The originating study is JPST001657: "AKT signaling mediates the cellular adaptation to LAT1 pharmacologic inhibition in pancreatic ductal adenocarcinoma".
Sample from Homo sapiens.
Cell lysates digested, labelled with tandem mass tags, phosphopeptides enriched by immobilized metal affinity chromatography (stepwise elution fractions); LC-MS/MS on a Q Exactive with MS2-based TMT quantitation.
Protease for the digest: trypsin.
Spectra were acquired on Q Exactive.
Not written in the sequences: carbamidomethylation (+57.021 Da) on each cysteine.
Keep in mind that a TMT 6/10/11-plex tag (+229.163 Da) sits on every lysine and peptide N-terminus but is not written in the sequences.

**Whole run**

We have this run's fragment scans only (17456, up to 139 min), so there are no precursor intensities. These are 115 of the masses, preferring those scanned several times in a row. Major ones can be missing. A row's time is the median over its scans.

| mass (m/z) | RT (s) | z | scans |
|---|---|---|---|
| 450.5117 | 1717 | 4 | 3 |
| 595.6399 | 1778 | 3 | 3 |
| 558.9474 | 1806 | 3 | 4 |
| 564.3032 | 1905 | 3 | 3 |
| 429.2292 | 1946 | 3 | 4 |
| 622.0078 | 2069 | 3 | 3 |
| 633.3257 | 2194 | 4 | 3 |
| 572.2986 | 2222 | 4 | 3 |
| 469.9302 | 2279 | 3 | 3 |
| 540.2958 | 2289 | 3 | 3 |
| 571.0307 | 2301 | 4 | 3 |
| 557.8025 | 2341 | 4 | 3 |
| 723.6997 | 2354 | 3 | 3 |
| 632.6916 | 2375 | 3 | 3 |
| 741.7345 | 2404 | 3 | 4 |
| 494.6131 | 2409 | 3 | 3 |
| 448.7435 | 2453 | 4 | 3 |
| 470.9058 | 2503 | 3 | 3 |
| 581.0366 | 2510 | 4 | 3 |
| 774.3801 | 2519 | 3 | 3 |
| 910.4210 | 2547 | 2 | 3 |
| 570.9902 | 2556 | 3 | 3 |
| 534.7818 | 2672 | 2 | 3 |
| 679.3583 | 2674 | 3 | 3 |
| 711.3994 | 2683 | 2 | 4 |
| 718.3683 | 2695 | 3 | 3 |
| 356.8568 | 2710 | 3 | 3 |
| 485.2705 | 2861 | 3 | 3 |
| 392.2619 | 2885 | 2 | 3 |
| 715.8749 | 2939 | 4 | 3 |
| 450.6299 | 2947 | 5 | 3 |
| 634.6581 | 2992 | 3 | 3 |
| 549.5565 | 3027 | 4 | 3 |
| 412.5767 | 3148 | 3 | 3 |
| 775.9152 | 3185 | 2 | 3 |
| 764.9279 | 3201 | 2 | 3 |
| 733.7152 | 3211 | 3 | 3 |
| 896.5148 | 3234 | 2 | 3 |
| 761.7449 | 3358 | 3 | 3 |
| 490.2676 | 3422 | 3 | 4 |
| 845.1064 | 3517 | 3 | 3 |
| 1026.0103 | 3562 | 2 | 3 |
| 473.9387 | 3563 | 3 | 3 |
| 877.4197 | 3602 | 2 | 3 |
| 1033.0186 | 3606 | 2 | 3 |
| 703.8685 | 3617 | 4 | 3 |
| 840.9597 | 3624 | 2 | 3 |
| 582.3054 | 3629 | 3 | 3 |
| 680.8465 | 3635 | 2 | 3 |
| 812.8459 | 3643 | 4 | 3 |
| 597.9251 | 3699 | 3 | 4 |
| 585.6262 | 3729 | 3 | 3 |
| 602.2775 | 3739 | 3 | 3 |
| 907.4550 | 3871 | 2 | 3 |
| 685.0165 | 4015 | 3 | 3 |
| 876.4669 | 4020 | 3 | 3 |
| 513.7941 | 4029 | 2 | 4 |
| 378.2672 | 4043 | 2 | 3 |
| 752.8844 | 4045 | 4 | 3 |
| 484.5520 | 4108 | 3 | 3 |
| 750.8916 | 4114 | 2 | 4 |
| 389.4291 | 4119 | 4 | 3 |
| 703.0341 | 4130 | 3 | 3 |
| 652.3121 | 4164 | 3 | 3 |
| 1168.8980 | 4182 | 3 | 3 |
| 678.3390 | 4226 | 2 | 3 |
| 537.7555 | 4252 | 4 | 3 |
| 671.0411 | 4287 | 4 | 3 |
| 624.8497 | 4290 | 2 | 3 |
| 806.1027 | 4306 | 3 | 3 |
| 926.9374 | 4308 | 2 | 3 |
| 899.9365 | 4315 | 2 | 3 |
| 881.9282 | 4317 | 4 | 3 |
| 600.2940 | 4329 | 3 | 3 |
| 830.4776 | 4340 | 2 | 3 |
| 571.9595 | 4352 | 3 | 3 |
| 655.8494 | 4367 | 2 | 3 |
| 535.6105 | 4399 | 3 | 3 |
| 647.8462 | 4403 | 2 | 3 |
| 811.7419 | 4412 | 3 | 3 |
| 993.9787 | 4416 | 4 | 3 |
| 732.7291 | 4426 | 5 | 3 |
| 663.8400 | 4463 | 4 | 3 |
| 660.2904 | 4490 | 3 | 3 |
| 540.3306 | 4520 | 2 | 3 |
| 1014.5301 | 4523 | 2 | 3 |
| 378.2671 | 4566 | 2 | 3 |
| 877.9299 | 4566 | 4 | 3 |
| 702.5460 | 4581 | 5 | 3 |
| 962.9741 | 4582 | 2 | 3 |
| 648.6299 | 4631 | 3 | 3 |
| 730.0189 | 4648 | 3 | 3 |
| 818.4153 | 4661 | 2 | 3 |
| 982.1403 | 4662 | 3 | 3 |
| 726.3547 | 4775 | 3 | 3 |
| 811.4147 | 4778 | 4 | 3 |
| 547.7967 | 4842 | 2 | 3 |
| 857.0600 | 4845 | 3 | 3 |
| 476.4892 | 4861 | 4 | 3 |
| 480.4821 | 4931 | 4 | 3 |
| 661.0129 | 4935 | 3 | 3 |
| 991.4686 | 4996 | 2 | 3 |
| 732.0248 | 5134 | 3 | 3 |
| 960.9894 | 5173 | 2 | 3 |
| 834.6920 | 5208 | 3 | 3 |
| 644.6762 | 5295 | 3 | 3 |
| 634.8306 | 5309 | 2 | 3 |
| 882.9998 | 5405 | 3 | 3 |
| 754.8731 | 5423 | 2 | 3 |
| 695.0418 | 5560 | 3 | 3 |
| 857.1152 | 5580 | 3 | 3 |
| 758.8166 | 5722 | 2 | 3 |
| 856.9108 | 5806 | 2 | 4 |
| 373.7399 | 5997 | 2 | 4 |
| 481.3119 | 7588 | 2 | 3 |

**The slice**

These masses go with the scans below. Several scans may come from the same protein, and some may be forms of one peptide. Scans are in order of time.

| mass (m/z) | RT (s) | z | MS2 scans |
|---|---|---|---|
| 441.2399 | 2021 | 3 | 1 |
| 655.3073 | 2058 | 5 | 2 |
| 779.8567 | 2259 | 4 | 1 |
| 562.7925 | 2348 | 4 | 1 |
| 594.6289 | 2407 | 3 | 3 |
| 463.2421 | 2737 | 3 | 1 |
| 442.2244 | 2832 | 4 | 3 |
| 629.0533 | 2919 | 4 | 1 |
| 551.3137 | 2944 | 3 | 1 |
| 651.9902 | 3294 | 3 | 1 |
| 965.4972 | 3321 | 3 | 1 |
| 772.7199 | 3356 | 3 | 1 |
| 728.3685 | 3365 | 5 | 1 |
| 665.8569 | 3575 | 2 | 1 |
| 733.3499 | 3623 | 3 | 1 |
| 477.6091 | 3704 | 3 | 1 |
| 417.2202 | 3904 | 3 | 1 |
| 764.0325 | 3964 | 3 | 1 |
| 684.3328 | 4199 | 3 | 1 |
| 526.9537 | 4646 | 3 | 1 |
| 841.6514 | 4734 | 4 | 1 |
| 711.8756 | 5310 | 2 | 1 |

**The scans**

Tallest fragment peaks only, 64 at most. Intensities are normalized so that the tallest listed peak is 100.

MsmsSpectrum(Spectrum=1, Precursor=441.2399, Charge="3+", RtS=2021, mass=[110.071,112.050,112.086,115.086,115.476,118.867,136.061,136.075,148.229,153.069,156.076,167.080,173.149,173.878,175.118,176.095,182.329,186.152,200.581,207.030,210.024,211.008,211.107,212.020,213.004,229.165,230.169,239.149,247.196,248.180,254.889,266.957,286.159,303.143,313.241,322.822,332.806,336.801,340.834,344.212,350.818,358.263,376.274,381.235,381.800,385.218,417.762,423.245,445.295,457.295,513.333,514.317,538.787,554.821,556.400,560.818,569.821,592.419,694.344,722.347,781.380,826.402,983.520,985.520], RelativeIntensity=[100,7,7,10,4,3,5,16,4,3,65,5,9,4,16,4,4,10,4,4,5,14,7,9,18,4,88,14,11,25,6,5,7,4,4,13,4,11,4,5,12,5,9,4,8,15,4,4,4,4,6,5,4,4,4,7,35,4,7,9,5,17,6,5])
Best match: no reliable match

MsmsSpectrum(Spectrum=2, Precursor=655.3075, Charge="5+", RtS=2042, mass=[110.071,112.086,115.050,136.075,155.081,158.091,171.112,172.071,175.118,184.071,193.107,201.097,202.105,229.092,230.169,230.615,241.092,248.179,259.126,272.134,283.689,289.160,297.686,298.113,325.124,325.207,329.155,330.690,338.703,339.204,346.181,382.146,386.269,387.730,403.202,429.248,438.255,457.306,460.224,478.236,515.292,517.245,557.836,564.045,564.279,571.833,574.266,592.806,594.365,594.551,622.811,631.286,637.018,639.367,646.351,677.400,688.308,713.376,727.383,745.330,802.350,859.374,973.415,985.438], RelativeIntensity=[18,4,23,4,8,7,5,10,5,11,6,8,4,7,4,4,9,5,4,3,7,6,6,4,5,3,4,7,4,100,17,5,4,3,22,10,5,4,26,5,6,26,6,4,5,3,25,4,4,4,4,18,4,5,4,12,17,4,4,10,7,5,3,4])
Best match: RAHT(ph)PTPGIYM(ox)GRPTHSGGGGGGGGGGGGGGGGR
Posterior probability: 98%
Source protein: Transformer-2 protein homolog alpha (TRA2A, Q13595)
Explained peaks: {"imm. H": 110.07, "imm. R-17": 112.09, "internal GG": 115.05, "imm. Y": 136.08, "internal PG": 155.08, "y_1-17": 158.09, "internal GI": 171.11, "internal GGG": 172.07, "y_1": 175.12, "y_5^2": 202.11, "internal GGGG": 229.09, "cleaved tag": 230.17, "y_6^2": 230.62, "y_7^2": 259.13, "y_3-17": 272.13, "y_3": 289.16, "b_3^2": 297.69, "y_4-17": 329.16, "b_4-98^2": 339.20, "y_4": 346.18, "b_1": 386.27, "b_5-98^2": 387.73, "y_5": 403.20, "b_6-98^2": 438.26, "b_2": 457.31, "y_6": 460.22, "b_6-18^2": 478.24, "b_8-98^2": 515.29, "y_7": 517.25, "y_32^5": 564.05, "b_8^2": 564.28, "b_9-98^2": 571.83, "y_8": 574.27, "b_3": 594.37, "y_9": 631.29, "b_4-98": 677.40, "y_10": 688.31, "y_11": 745.33, "y_12": 802.35, "y_13": 859.37, "y_15": 973.42}

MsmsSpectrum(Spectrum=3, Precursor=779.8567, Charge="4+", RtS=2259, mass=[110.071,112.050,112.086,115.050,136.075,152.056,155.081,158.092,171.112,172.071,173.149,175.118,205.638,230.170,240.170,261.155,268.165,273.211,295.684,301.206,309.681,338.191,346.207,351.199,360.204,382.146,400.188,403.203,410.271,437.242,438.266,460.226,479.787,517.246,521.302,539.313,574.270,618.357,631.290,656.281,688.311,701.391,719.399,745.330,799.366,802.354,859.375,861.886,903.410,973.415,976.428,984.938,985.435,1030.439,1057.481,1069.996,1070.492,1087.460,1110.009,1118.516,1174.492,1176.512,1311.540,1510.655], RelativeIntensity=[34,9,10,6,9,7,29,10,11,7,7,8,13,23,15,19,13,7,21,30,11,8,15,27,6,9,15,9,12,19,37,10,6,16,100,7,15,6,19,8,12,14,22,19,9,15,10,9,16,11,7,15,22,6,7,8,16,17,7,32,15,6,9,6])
Compared with scan 2, this peptide measures about 156.10 Da lighter. Recurring here: that scan's y_7, y_8, y_9, y_10, y_11, y_12, y_13 and y_15. Moved by the same mass: scan 2's b_2 to 301.21 (b_1 here), b_3 to 438.27 (b_2 here).
Best match: AHT(ph)PTPGIYM(ox)GRPTHSGGGGGGGGGGGGGGGGR
Posterior probability: 65%
Alternative assignments: AHTPT(ph)PGIYM(ox)GRPTHSGGGGGGGGGGGGGGGGR (30%)
Localization is not certain.
Source protein: Transformer-2 protein homolog alpha (TRA2A, Q13595)
Explained peaks for the first candidate: {"imm. H": 110.07, "imm. R-17": 112.09, "internal GG": 115.05, "imm. Y": 136.08, "internal PG": 155.08, "y_1-17": 158.09, "internal GI": 171.11, "internal GGG": 172.07, "y_1": 175.12, "cleaved tag": 230.17, "b_3-98^2": 261.16, "internal PGI": 268.17, "a_1": 273.21, "b_1": 301.21, "b_4-98^2": 309.68, "b_5-98^2": 360.20, "b_5-18^2": 400.19, "y_5": 403.20, "a_2": 410.27, "b_7-98^2": 437.24, "b_2": 438.27, "y_6": 460.23, "y_7": 517.25, "b_3-98": 521.30, "y_8": 574.27, "b_4-98": 618.36, "y_9": 631.29, "y_19^2": 656.28, "y_10": 688.31, "b_5-98": 719.40, "y_11": 745.33, "b_5-18": 799.37, "y_12": 802.35, "y_13": 859.38, "y_23^2": 861.89, "y_15": 973.42, "y_16": 1030.44, "y_17": 1087.46, "y_18": 1174.49, "y_19": 1311.54}

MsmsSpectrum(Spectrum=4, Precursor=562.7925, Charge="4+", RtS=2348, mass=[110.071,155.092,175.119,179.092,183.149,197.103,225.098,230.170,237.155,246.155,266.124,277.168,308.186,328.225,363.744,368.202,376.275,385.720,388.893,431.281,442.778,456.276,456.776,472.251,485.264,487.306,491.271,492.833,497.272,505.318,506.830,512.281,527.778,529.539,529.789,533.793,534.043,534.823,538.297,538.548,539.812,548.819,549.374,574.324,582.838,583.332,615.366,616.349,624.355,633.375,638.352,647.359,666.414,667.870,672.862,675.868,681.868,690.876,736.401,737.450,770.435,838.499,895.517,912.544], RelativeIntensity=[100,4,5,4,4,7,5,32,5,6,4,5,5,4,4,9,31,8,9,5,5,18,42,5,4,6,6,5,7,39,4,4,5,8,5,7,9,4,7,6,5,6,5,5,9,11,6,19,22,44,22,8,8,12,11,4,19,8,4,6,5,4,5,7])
Best match: SRPLATGPSS(ph)QSHQEK
Posterior probability: 75%
Alternative assignments: SRPLATGPS(ph)SQSHQEK (20%)
Localization is not certain.
Source protein: BRCA1-A complex subunit RAP80 (UIMC1, Q96RL1)
Explained peaks for the first candidate: {"imm. H": 110.07, "internal SH-28": 197.10, "internal SH": 225.10, "cleaved tag": 230.17, "b_2^2": 237.16, "internal HQ": 266.12, "b_3-17^2": 277.17, "y_3-18^2": 308.19, "y_1": 376.28, "y_4^2": 385.72, "b_2-17": 456.28, "b_7^2": 456.78, "y_2-18": 487.31, "y_2": 505.32, "y_7-98^2": 527.78, "p-98^4": 538.30, "p-98^4 iso1": 538.55, "b_9-18^2": 539.81, "b_9^2": 548.82, "b_10-98^2": 583.33, "y_3-18": 615.37, "y_3-17": 616.35, "y_3": 633.38, "b_11-98^2": 647.36, "b_4-17": 666.41, "b_12-98^2": 690.88, "b_5-17": 737.45, "y_4": 770.44, "b_6-17": 838.50, "b_7-17": 895.52, "b_7": 912.54}

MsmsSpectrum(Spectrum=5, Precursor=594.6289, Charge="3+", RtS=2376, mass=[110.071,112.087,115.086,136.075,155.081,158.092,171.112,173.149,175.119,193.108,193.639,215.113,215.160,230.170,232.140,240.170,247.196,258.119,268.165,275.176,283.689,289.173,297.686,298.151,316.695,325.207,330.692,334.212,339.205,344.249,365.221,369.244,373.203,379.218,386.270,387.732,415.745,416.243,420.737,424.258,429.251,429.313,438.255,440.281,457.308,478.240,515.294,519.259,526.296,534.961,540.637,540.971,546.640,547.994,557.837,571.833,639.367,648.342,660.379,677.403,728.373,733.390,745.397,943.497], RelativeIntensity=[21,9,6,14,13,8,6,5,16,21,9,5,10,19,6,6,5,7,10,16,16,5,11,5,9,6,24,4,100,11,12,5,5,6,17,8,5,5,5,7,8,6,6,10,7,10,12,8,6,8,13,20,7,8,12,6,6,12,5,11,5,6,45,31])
Relative to scan 2, the neutral mass is about 1490.64 Da lighter. The peaks in common include that scan's b_1, b_2, b_3^2 and y_1.
Best match: RAHT(ph)PTPGIYM(ox)GR
Posterior probability: 99%
Source protein: Transformer-2 protein homolog alpha (TRA2A, Q13595)
Explained peaks: {"imm. H": 110.07, "imm. R-17": 112.09, "imm. Y": 136.08, "y_1-17": 158.09, "y_1": 175.12, "b_1^2": 193.64, "y_2-17": 215.11, "cleaved tag": 230.17, "y_2": 232.14, "internal PGI": 268.17, "b_3-17^2": 289.17, "b_3^2": 297.69, "b_4-98^2": 339.21, "b_1": 386.27, "b_5-98^2": 387.73, "a_2": 429.31, "b_6-98^2": 438.26, "b_2-17": 440.28, "b_2": 457.31, "b_6-18^2": 478.24, "b_8-98^2": 515.29, "b_9-98^2": 571.83, "y_6-64": 648.34, "b_4-98": 677.40, "y_7-64": 745.40, "y_9-64": 943.50}

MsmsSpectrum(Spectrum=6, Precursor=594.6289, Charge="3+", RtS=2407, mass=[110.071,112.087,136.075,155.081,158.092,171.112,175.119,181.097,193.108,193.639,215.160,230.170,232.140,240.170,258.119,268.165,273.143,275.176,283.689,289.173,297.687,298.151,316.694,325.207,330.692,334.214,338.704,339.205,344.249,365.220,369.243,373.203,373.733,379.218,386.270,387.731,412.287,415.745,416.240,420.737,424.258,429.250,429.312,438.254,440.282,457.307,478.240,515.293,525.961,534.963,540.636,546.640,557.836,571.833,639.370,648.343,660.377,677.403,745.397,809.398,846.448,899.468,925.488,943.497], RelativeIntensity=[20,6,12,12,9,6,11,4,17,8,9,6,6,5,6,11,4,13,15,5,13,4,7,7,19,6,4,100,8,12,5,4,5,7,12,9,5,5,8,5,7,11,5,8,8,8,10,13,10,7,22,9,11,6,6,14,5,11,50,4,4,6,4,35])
The same precursor as scan 5. Recurring here: that scan's b_1, b_1^2, b_2, b_3^2, y_1 and y_2.
Best match: RAHT(ph)PTPGIYM(ox)GR
Posterior probability: 99%
Source protein: Transformer-2 protein homolog alpha (TRA2A, Q13595)
Explained peaks: {"imm. H": 110.07, "imm. R-17": 112.09, "imm. Y": 136.08, "y_1-17": 158.09, "y_1": 175.12, "b_1^2": 193.64, "cleaved tag": 230.17, "y_2": 232.14, "internal PGI": 268.17, "b_3-17^2": 289.17, "b_3^2": 297.69, "b_4-98^2": 339.21, "b_1": 386.27, "b_5-98^2": 387.73, "a_2": 429.31, "b_6-98^2": 438.25, "b_2-17": 440.28, "b_2": 457.31, "b_6-18^2": 478.24, "b_8-98^2": 515.29, "b_9-98^2": 571.83, "y_6-64": 648.34, "b_4-98": 677.40, "y_7-64": 745.40, "y_7": 809.40, "y_8-64": 846.45, "y_9-64": 943.50}

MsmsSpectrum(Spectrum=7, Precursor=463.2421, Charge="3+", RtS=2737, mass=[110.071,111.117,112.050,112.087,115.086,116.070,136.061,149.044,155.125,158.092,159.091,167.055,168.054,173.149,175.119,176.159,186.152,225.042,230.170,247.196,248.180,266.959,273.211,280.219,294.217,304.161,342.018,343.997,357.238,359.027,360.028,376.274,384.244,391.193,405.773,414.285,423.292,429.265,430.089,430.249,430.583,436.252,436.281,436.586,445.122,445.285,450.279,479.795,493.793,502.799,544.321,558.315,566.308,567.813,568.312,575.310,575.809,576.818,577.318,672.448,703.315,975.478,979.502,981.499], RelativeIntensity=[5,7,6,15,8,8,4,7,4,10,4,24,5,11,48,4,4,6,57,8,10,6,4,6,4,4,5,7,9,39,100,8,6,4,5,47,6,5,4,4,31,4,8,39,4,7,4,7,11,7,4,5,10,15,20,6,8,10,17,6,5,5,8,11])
Best match: KGS(ph)WSER
Posterior probability: 90%
Source protein: Dedicator of cytokinesis protein 7 (DOCK7, Q96N67)
Explained peaks: {"imm. R-17": 112.09, "y_1-17": 158.09, "imm. W": 159.09, "y_1": 175.12, "cleaved tag": 230.17, "b_1^2": 294.22, "y_2": 304.16, "b_3-98^2": 357.24, "y_3": 391.19, "p-98^3": 430.58, "b_4-98^2": 450.28, "b_5-98^2": 493.79, "b_6-98^2": 558.32, "y_6-98": 703.32, "b_4-18": 979.50}

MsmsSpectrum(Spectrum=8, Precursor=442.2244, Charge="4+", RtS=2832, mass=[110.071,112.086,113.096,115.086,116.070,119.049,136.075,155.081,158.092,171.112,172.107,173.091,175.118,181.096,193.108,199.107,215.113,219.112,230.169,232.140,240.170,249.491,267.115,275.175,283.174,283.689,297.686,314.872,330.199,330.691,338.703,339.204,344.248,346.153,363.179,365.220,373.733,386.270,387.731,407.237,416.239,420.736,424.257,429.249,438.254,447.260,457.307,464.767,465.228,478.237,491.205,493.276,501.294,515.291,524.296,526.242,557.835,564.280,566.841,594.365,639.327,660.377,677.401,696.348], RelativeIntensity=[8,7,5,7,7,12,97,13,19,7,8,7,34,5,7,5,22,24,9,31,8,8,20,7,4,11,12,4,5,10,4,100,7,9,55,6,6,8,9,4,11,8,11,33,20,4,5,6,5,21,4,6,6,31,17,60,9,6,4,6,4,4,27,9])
Against scan 5, the neutral mass is about 16.00 Da lighter. Recurring here: that scan's b_1, b_2, b_3^2, y_1 and y_2.
Best match: RAHT(ph)PTPGIYMGR
Posterior probability: 99%
Source protein: Transformer-2 protein homolog alpha (TRA2A, Q13595)
Explained peaks: {"imm. H": 110.07, "imm. R-17": 112.09, "imm. Y": 136.08, "internal PG": 155.08, "y_1-17": 158.09, "internal GI": 171.11, "y_1": 175.12, "internal PT-18": 181.10, "internal PT": 199.11, "y_2-17": 215.11, "cleaved tag": 230.17, "y_2": 232.14, "b_3^2": 297.69, "b_4-98^2": 339.20, "y_3-17": 346.15, "y_3": 363.18, "b_1": 386.27, "b_5-98^2": 387.73, "b_6-98^2": 438.25, "b_2": 457.31, "b_6-18^2": 478.24, "b_8-98^2": 515.29, "y_4": 526.24, "b_8^2": 564.28, "b_3": 594.37, "y_5": 639.33, "b_4-98": 677.40, "y_6": 696.35}

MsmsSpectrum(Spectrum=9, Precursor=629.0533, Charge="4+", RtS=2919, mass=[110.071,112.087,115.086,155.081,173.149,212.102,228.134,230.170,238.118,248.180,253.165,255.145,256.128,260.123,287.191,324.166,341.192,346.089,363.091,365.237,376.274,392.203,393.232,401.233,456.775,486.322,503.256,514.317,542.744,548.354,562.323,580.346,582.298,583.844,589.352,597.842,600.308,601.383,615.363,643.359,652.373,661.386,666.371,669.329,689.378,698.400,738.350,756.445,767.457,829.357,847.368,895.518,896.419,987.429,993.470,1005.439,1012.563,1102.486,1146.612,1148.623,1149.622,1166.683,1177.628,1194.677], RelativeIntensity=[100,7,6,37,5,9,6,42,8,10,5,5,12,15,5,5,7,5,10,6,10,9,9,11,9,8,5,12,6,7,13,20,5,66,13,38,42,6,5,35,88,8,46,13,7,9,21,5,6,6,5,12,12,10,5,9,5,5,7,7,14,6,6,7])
Best match: GNLELRPGGAHPGTCS(ph)PSRPGS
Posterior probability: 75%
Alternative assignments: GNLELRPGGAHPGT(ph)CSPSRPGS (20%)
Localization is not certain.
Source protein: CDK5 regulatory subunit-associated protein 2 (CDK5RAP2, Q96SN8)
Explained peaks for the first candidate: {"imm. H": 110.07, "imm. R-17": 112.09, "internal PG": 155.08, "internal PGG": 212.10, "internal NL": 228.13, "cleaved tag": 230.17, "internal PGT-18": 238.12, "internal PGT": 256.13, "y_3": 260.12, "b_1": 287.19, "internal PSR": 341.19, "b_2": 401.23, "b_6^2": 456.78, "a_3": 486.32, "y_5": 503.26, "b_3": 514.32, "y_11-98^2": 542.74, "b_9^2": 562.32, "y_6-18": 582.30, "b_10^2": 597.84, "y_6": 600.31, "a_4": 615.36, "b_4": 643.36, "b_11^2": 666.37, "y_7-98": 669.33, "b_5": 756.45, "y_8-98": 829.36, "b_6-17": 895.52, "y_10-98": 987.43, "a_10": 1166.68, "b_10": 1194.68}

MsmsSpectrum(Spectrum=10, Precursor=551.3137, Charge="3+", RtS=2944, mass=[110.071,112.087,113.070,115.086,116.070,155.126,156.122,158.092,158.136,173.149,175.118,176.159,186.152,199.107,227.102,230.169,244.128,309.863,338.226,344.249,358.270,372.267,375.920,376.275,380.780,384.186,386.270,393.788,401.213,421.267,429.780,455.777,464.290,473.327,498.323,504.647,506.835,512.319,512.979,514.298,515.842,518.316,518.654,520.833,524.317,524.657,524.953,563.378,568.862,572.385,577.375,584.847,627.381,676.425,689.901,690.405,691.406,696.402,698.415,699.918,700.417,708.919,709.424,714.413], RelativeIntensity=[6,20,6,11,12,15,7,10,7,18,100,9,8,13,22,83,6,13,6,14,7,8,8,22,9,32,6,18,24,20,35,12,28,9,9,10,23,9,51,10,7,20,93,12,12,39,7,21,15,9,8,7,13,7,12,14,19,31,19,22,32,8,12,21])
Best match: RKDS(ph)ILPER
Posterior probability: 99%
Source protein: CBP80/20-dependent translation initiation factor (CTIF, O43310)
Explained peaks: {"imm. R-17": 112.09, "y_1-17": 158.09, "y_1": 175.12, "cleaved tag": 230.17, "b_2^2": 372.27, "y_3-17": 384.19, "b_1": 386.27, "y_3": 401.21, "b_3-17^2": 421.27, "b_3^2": 429.78, "b_4-98^2": 464.29, "y_4": 514.30, "p-98^3": 518.65, "b_5-98^2": 520.83, "b_6-98^2": 577.38, "y_8-98^2": 584.85, "y_5": 627.38, "y_6-98": 696.40}

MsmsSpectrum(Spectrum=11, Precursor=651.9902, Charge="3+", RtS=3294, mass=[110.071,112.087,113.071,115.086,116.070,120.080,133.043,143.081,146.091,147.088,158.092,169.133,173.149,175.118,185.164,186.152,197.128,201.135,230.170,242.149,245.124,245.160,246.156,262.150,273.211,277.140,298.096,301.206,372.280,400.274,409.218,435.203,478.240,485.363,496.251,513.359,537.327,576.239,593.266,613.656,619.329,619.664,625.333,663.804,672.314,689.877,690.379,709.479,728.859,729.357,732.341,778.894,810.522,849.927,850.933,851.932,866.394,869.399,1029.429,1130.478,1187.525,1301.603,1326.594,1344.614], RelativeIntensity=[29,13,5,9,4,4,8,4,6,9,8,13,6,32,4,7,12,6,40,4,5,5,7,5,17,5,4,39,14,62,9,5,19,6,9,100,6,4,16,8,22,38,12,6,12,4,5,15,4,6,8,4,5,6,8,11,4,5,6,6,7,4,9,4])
Best match: AVLPVTCHRDS(ph)FSR
Posterior probability: 99%
Source protein: Dedicator of cytokinesis protein 7 (DOCK7, Q96N67)
Explained peaks: {"imm. H": 110.07, "imm. R-17": 112.09, "imm. F": 120.08, "imm. C(cam)": 133.04, "y_1-17": 158.09, "internal PV-28": 169.13, "y_1": 175.12, "internal PV": 197.13, "cleaved tag": 230.17, "y_2-17": 245.12, "y_2": 262.15, "a_1": 273.21, "internal CH": 298.10, "b_1": 301.21, "a_2": 372.28, "b_2": 400.27, "y_3": 409.22, "y_4-98": 478.24, "a_3": 485.36, "b_3": 513.36, "y_5-98": 593.27, "p-98^3": 619.33, "p-98^3 iso1": 619.66, "y_11-98^2": 672.31, "b_10^2": 689.88, "b_10^2 iso1": 690.38, "b_5": 709.48, "y_12-98^2": 728.86, "y_12-98^2 iso1": 729.36, "b_6": 810.52}

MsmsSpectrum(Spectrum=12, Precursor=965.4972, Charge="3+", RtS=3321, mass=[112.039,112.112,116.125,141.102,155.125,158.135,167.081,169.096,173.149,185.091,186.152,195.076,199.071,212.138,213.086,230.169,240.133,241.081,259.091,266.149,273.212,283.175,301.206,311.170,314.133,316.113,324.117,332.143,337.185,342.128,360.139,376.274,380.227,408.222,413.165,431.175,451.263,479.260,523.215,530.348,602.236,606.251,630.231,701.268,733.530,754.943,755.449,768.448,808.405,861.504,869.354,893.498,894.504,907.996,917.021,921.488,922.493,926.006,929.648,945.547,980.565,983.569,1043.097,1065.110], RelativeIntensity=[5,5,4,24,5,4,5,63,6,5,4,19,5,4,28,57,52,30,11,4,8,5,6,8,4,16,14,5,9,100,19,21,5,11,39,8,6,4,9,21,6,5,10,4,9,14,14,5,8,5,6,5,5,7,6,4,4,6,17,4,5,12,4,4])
Best match: unknown

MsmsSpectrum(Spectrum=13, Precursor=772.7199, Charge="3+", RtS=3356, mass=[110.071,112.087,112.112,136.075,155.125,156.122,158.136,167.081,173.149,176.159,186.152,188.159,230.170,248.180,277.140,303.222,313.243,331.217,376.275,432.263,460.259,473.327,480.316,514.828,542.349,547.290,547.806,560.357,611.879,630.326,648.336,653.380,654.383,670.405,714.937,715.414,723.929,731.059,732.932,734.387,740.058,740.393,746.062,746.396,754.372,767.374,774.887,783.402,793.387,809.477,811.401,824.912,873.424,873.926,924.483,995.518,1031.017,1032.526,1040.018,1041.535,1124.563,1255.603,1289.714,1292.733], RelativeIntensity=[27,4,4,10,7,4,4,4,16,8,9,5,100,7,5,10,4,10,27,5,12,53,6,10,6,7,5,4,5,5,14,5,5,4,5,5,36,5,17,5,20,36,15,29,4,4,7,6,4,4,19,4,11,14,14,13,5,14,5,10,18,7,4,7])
Best match: TESTYLAEMHRQS(ph)PK
Posterior probability: 99%
Source protein: Protein Aster-B (GRAMD1B, Q3KR37)
Explained peaks: {"imm. H": 110.07, "imm. R-17": 112.09, "imm. Y": 136.08, "cleaved tag": 230.17, "a_1": 303.22, "b_1": 331.22, "y_1": 376.28, "a_2": 432.26, "b_2": 460.26, "y_2": 473.33, "y_3-98": 542.35, "b_3": 547.29, "y_7-98^2": 547.81, "b_4-18": 630.33, "b_4": 648.34, "y_4-98": 670.41, "p-98^3": 740.06, "p-98^3 iso1": 740.39, "b_11^2": 774.89, "a_5": 783.40, "b_5-18": 793.39, "b_5": 811.40, "b_13-98^2": 873.42, "b_13-98^2 iso1": 873.93, "b_6": 924.48, "b_7": 995.52, "b_8": 1124.56, "b_9": 1255.60}

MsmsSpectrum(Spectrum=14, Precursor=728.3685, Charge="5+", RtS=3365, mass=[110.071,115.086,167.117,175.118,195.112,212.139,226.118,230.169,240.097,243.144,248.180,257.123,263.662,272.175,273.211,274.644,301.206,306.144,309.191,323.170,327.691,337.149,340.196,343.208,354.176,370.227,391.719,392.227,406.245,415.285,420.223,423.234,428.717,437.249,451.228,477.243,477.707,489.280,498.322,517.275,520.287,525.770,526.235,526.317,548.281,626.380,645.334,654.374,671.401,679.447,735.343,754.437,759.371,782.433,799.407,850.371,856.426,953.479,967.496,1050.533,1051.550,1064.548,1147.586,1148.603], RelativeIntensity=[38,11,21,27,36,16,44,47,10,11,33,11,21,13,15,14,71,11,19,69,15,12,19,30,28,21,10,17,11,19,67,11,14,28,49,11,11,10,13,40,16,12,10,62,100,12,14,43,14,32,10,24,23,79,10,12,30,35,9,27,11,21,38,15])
Best match: APQQQPPPQQPPPPQPPPQQPPPPPSYS(ph)PAR
Posterior probability: 70%
Alternative assignments: APQQQPPPQQPPPPQPPPQQPPPPPS(ph)YSPAR (15%)
Localization is not certain.
Source protein: Heterogeneous nuclear ribonucleoprotein U-like protein 1 (HNRNPUL1, Q9BUJ2)
Explained peaks for the first candidate: {"y_1": 175.12, "cleaved tag": 230.17, "a_1": 273.21, "b_1": 301.21, "internal QPP": 323.17, "y_3": 343.21, "internal PQQ": 354.18, "internal QPPP": 420.22, "y_8-98^2": 428.72, "internal QQPP": 451.23, "y_9-98^2": 477.24, "y_8^2": 477.71, "a_3": 498.32, "internal PPPPQ": 517.28, "y_10-98^2": 525.77, "y_9^2": 526.24, "b_3": 526.32, "internal PPPQQ": 548.28, "a_4": 626.38, "internal PPPQQP": 645.33, "b_4": 654.37, "a_5": 754.44, "y_7-98": 759.37, "b_5": 782.43, "y_15-98^2": 799.41, "y_8-98": 856.43, "y_9-98": 953.48, "y_10-98": 1050.53, "y_11-98": 1147.59}

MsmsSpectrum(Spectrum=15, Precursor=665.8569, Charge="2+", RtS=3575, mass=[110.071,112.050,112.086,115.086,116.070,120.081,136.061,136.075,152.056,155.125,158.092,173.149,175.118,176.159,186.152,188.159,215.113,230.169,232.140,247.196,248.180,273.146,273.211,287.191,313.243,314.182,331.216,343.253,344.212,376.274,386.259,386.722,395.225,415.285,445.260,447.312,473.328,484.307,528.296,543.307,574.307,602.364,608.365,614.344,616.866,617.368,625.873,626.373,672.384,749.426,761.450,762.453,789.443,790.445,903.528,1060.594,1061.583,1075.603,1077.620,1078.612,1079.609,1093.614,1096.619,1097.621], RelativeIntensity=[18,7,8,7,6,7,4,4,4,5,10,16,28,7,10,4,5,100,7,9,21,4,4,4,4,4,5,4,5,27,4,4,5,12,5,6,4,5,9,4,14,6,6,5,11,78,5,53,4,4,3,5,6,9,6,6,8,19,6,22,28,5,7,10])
Best match: unassigned

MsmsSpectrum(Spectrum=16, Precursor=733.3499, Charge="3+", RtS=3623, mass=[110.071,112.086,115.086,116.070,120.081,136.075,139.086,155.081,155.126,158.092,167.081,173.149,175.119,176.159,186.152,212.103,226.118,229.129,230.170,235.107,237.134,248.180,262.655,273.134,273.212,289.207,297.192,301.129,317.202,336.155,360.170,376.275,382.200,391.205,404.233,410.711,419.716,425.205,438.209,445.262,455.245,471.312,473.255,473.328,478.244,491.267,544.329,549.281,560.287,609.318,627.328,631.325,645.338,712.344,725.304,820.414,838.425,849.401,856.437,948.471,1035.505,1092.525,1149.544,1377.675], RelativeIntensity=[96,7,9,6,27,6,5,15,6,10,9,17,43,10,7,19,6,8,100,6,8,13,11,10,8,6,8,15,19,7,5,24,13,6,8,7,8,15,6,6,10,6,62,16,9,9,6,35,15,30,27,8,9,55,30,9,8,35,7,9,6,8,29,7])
Best match: SSS(ph)PGPGGLGGSVHYATMAR
Posterior probability: 98%
Source protein: Dedicator of cytokinesis protein 7 (DOCK7, Q96N67)
Explained peaks: {"imm. H": 110.07, "imm. R-17": 112.09, "imm. Y": 136.08, "internal PG": 155.08, "y_1-17": 158.09, "y_1": 175.12, "internal GPG": 212.10, "y_2-17": 229.13, "cleaved tag": 230.17, "internal YA": 235.11, "internal VH": 237.13, "internal HY-28": 273.13, "a_1": 289.21, "internal HY": 301.13, "b_1": 317.20, "internal YAT": 336.16, "y_3-17": 360.17, "b_2": 404.23, "y_7^2": 425.21, "b_3-98": 473.26, "y_4": 478.24, "y_5": 549.28, "b_5-98": 627.33, "y_6": 712.34, "b_5": 725.30, "b_8-98": 838.43, "y_7": 849.40, "y_8": 948.47, "y_9": 1035.51, "y_10": 1092.53, "y_11": 1149.54}

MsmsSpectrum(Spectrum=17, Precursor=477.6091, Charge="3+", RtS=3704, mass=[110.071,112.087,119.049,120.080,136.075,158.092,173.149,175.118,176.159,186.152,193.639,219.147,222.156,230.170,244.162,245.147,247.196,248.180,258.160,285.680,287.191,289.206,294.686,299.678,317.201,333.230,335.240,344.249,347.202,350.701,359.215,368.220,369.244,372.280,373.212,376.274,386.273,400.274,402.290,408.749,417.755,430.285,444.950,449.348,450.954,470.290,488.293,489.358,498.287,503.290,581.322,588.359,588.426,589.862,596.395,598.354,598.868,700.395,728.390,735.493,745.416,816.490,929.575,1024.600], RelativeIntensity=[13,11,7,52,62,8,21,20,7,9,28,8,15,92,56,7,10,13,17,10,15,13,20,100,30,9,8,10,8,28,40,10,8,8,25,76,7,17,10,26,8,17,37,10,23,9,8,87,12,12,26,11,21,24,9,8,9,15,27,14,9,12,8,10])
Best match: RET(ph)FVLK
Posterior probability: 99%
Source protein: Proline/serine-rich coiled-coil protein 1 (PSRC1, Q6PGN9)
Explained peaks: {"imm. R-17": 112.09, "imm. F": 120.08, "b_1^2": 193.64, "cleaved tag": 230.17, "b_2^2": 258.16, "b_3-98^2": 299.68, "b_4-98^2": 373.21, "y_1": 376.27, "b_1": 386.27, "p-98^3": 444.95, "y_2": 489.36, "b_2-17": 498.29, "y_3": 588.43, "b_3-98": 598.35, "y_4": 735.49, "b_4-98": 745.42}

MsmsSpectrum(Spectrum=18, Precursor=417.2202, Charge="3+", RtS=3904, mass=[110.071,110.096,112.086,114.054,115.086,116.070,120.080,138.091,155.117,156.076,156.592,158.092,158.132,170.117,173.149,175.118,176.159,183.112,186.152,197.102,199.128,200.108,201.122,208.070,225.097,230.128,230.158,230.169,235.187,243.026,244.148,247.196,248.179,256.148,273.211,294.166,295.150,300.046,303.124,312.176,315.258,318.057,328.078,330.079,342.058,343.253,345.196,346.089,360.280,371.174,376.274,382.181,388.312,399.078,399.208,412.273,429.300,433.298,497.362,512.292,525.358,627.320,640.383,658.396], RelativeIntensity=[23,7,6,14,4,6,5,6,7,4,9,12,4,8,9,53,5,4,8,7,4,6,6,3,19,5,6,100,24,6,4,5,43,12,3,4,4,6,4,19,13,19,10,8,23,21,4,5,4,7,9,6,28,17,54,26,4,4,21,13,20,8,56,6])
Best match: LS(ph)LDLSHR
Posterior probability: 99%
Source protein: Disks large homolog 5 (DLG5, Q8TDM6)
Explained peaks: {"imm. H": 110.07, "imm. R-17": 112.09, "y_2^2": 156.59, "y_1-17": 158.09, "y_1": 175.12, "y_3^2": 200.11, "cleaved tag": 230.17, "y_2-18": 294.17, "y_2-17": 295.15, "y_2": 312.18, "a_1": 315.26, "b_1": 343.25, "y_3-17": 382.18, "y_3": 399.21, "b_2-98": 412.27, "y_4": 512.29, "b_3-98": 525.36, "y_5": 627.32, "b_4-98": 640.38}

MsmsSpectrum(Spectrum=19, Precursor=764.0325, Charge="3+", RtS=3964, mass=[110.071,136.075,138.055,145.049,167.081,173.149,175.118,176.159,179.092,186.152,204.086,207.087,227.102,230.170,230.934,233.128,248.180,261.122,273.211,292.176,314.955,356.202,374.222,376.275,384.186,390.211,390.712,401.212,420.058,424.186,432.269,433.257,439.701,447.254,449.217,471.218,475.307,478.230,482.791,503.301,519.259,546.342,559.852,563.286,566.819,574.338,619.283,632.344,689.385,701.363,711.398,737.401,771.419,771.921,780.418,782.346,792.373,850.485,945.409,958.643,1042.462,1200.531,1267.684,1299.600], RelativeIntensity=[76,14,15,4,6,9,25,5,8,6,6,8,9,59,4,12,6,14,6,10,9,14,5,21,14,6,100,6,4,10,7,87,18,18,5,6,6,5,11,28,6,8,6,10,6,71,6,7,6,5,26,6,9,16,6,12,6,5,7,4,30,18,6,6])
Best match: TTAAHS(ph)LVGTPYYMSPER
Posterior probability: 99%
Source protein: Serine/threonine-protein kinase Nek6 (NEK6, Q9HC98) (or a close relative)
Explained peaks: {"imm. H": 110.07, "imm. Y": 136.08, "y_1": 175.12, "internal PE": 227.10, "cleaved tag": 230.17, "internal PY-28": 233.13, "internal PY": 261.12, "b_5^2": 356.20, "y_3-17": 384.19, "b_6-98^2": 390.71, "y_3": 401.21, "internal PYY": 424.19, "b_6^2": 439.70, "b_7-98^2": 447.25, "y_4-17": 471.22, "a_3": 475.31, "b_3": 503.30, "a_4": 546.34, "b_4": 574.34, "y_5": 619.28, "b_5": 711.40, "b_6-98": 780.42, "y_6": 782.35, "y_7": 945.41, "y_8": 1042.46, "y_10": 1200.53, "y_11": 1299.60}

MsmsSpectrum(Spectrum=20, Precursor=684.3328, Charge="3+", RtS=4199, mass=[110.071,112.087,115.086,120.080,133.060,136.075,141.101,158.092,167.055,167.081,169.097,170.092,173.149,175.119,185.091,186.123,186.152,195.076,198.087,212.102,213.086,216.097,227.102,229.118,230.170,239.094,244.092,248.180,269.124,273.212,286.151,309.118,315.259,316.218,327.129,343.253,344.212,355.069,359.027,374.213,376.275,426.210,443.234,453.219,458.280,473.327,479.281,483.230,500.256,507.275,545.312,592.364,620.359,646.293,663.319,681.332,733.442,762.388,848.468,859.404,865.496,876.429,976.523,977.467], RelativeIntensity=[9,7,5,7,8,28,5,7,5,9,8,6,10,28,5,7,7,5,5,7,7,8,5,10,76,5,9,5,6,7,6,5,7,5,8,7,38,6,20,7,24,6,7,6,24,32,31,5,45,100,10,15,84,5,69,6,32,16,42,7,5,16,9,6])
Best match: NYILDQTNVYGS(ph)AQR
Posterior probability: 99%
Source protein: Heterogeneous nuclear ribonucleoprotein U-like protein 1 (HNRNPUL1, Q9BUJ2)
Explained peaks: {"imm. R-17": 112.09, "imm. Y": 136.08, "y_1-17": 158.09, "y_1": 175.12, "internal TN-18": 198.09, "internal TN": 216.10, "internal LD": 229.12, "cleaved tag": 230.17, "internal DQ": 244.09, "y_2-17": 286.15, "a_1": 316.22, "b_1": 344.21, "y_3": 374.21, "y_4-98": 443.23, "a_2": 479.28, "y_5-98": 500.26, "b_2": 507.28, "a_3": 592.36, "b_3": 620.36, "y_6-98": 663.32, "b_4": 733.44, "y_7-98": 762.39, "b_5": 848.47, "y_8-98": 876.43, "b_6": 976.52}

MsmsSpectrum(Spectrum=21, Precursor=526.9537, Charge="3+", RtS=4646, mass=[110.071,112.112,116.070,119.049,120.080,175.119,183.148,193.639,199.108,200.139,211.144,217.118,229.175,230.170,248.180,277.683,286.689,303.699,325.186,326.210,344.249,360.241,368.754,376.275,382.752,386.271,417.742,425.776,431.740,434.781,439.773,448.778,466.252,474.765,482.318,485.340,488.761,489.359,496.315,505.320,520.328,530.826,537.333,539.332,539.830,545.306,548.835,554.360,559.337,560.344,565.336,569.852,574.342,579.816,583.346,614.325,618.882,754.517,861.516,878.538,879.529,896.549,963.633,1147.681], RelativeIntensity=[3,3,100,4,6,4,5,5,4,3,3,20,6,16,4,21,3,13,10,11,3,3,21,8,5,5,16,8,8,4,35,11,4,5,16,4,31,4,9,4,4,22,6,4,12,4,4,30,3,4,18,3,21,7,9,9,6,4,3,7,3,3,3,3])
Best match: RVS(ph)PLNLSSVTP
Posterior probability: 99%
Source protein: Cell division cycle protein 23 homolog (CDC23, Q9UJX2)
Explained peaks: {"y_1": 116.07, "internal PL-28": 183.15, "b_1^2": 193.64, "y_2-18": 199.11, "internal PL": 211.14, "y_2": 217.12, "cleaved tag": 230.17, "b_3-98^2": 277.68, "internal PLN": 325.19, "b_4-98^2": 326.21, "b_5-98^2": 382.75, "b_1": 386.27, "b_5^2": 431.74, "b_6-98^2": 439.77, "b_2": 485.34, "b_6^2": 488.76, "b_7-98^2": 496.32, "b_8-98^2": 539.83, "b_7^2": 545.31, "b_3-98": 554.36, "b_8-18^2": 579.82, "b_9-98^2": 583.35, "b_6-98": 878.54}

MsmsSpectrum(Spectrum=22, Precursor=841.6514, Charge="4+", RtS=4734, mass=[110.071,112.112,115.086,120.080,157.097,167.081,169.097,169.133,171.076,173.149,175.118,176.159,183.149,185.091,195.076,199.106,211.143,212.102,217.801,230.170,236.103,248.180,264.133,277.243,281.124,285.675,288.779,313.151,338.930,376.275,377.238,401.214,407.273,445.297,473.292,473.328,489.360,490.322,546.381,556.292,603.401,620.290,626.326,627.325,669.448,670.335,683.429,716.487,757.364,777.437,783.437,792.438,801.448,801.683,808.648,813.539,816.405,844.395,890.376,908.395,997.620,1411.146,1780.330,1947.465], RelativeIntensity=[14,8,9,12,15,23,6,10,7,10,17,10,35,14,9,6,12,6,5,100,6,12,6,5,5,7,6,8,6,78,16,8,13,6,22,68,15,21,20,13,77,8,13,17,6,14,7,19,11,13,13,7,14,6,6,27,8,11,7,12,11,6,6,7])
Best match: none found

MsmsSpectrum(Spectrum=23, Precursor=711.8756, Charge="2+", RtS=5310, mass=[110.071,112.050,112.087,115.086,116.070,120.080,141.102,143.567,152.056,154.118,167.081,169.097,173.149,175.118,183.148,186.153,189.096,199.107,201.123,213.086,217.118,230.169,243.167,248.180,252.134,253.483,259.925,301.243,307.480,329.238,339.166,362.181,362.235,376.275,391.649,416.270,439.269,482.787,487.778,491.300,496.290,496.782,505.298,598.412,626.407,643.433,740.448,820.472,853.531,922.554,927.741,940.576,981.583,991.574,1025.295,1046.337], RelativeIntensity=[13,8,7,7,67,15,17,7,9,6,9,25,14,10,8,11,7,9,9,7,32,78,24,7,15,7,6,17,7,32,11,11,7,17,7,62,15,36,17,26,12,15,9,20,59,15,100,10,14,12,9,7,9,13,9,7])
Against scan 21, the neutral mass is about 156.10 Da lighter. The peaks in common include scan 21's y_1 and y_2. Shifted by that mass: scan 21's b_2 to 329.24 (b_1 here).
Best match: VSPLNLSS(ph)VTP
Posterior probability: 55%
Alternative assignments: VSPLNLS(ph)SVTP (40%)
Localization is not certain.
Source protein: Cell division cycle protein 23 homolog (CDC23, Q9UJX2)
Explained peaks for the first candidate: {"y_1": 116.07, "y_2-18": 199.11, "internal LS": 201.12, "y_2": 217.12, "cleaved tag": 230.17, "a_1": 301.24, "b_1": 329.24, "b_2": 416.27, "a_4": 598.41, "b_4": 626.41, "b_5": 740.45, "b_6": 853.53, "b_7-18": 922.55}

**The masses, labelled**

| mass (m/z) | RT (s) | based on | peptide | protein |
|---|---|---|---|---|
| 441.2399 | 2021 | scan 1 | unknown | - |
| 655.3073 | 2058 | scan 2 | RAHT(ph)PTPGIYM(ox)GRPTHSGGGGGGGGGGGGGGGGR | TRA2A |
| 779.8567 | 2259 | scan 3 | AHT(ph)PTPGIYM(ox)GRPTHSGGGGGGGGGGGGGGGGR (site uncertain) | TRA2A |
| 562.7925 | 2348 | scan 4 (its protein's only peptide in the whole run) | SRPLATGPSS(ph)QSHQEK (site uncertain) | UIMC1 (rests on one peptide) |
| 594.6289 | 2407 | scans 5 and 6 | RAHT(ph)PTPGIYM(ox)GR | TRA2A |
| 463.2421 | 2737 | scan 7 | KGS(ph)WSER | DOCK7 |
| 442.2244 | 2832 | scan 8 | RAHT(ph)PTPGIYMGR | TRA2A |
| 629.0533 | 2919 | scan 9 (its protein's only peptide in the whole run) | GNLELRPGGAHPGTCS(ph)PSRPGS (site uncertain) | CDK5RAP2 (rests on one peptide) |
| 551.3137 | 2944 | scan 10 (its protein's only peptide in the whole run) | RKDS(ph)ILPER | CTIF (rests on one peptide) |
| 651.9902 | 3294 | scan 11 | AVLPVTCHRDS(ph)FSR | DOCK7 |
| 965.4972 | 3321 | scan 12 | unknown | - |
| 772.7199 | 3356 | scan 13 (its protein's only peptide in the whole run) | TESTYLAEMHRQS(ph)PK | GRAMD1B (rests on one peptide) |
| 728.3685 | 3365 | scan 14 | APQQQPPPQQPPPPQPPPQQPPPPPSYS(ph)PAR (site uncertain) | HNRNPUL1 |
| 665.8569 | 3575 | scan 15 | unknown | - |
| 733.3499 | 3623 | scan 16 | SSS(ph)PGPGGLGGSVHYATMAR | DOCK7 |
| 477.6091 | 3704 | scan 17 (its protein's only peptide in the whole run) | RET(ph)FVLK | PSRC1 (rests on one peptide) |
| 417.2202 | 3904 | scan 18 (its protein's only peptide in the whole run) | LS(ph)LDLSHR | DLG5 (rests on one peptide) |
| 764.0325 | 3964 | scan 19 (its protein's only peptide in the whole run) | TTAAHS(ph)LVGTPYYMSPER | NEK6 (or a close relative) (rests on one peptide) |
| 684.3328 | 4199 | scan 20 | NYILDQTNVYGS(ph)AQR | HNRNPUL1 |
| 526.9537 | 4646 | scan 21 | RVS(ph)PLNLSSVTP | CDC23 |
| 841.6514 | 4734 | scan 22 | unknown | - |
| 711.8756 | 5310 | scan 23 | VSPLNLSS(ph)VTP (site uncertain) | CDC23 |

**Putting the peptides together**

- Scans 2, 3, 5, 6 and 8: 3 peptides of Transformer-2 protein homolog alpha (TRA2A, Q13595). These scans cover residues 199-232 of its 282 residues.
- Scans 7, 11 and 16: 3 peptides of Dedicator of cytokinesis protein 7 (DOCK7, Q96N67). These scans cover residues 430-436, 862-881 and 2119-2132 of its 2140 residues.
- Scans 14 and 20: 2 peptides of Heterogeneous nuclear ribonucleoprotein U-like protein 1 (HNRNPUL1, Q9BUJ2). These scans cover residues 501-515 and 691-721 of its 856 residues.
- Scans 21 and 23: 2 peptides of Cell division cycle protein 23 homolog (CDC23, Q9UJX2). These scans cover residues 586-597 of its 597 residues.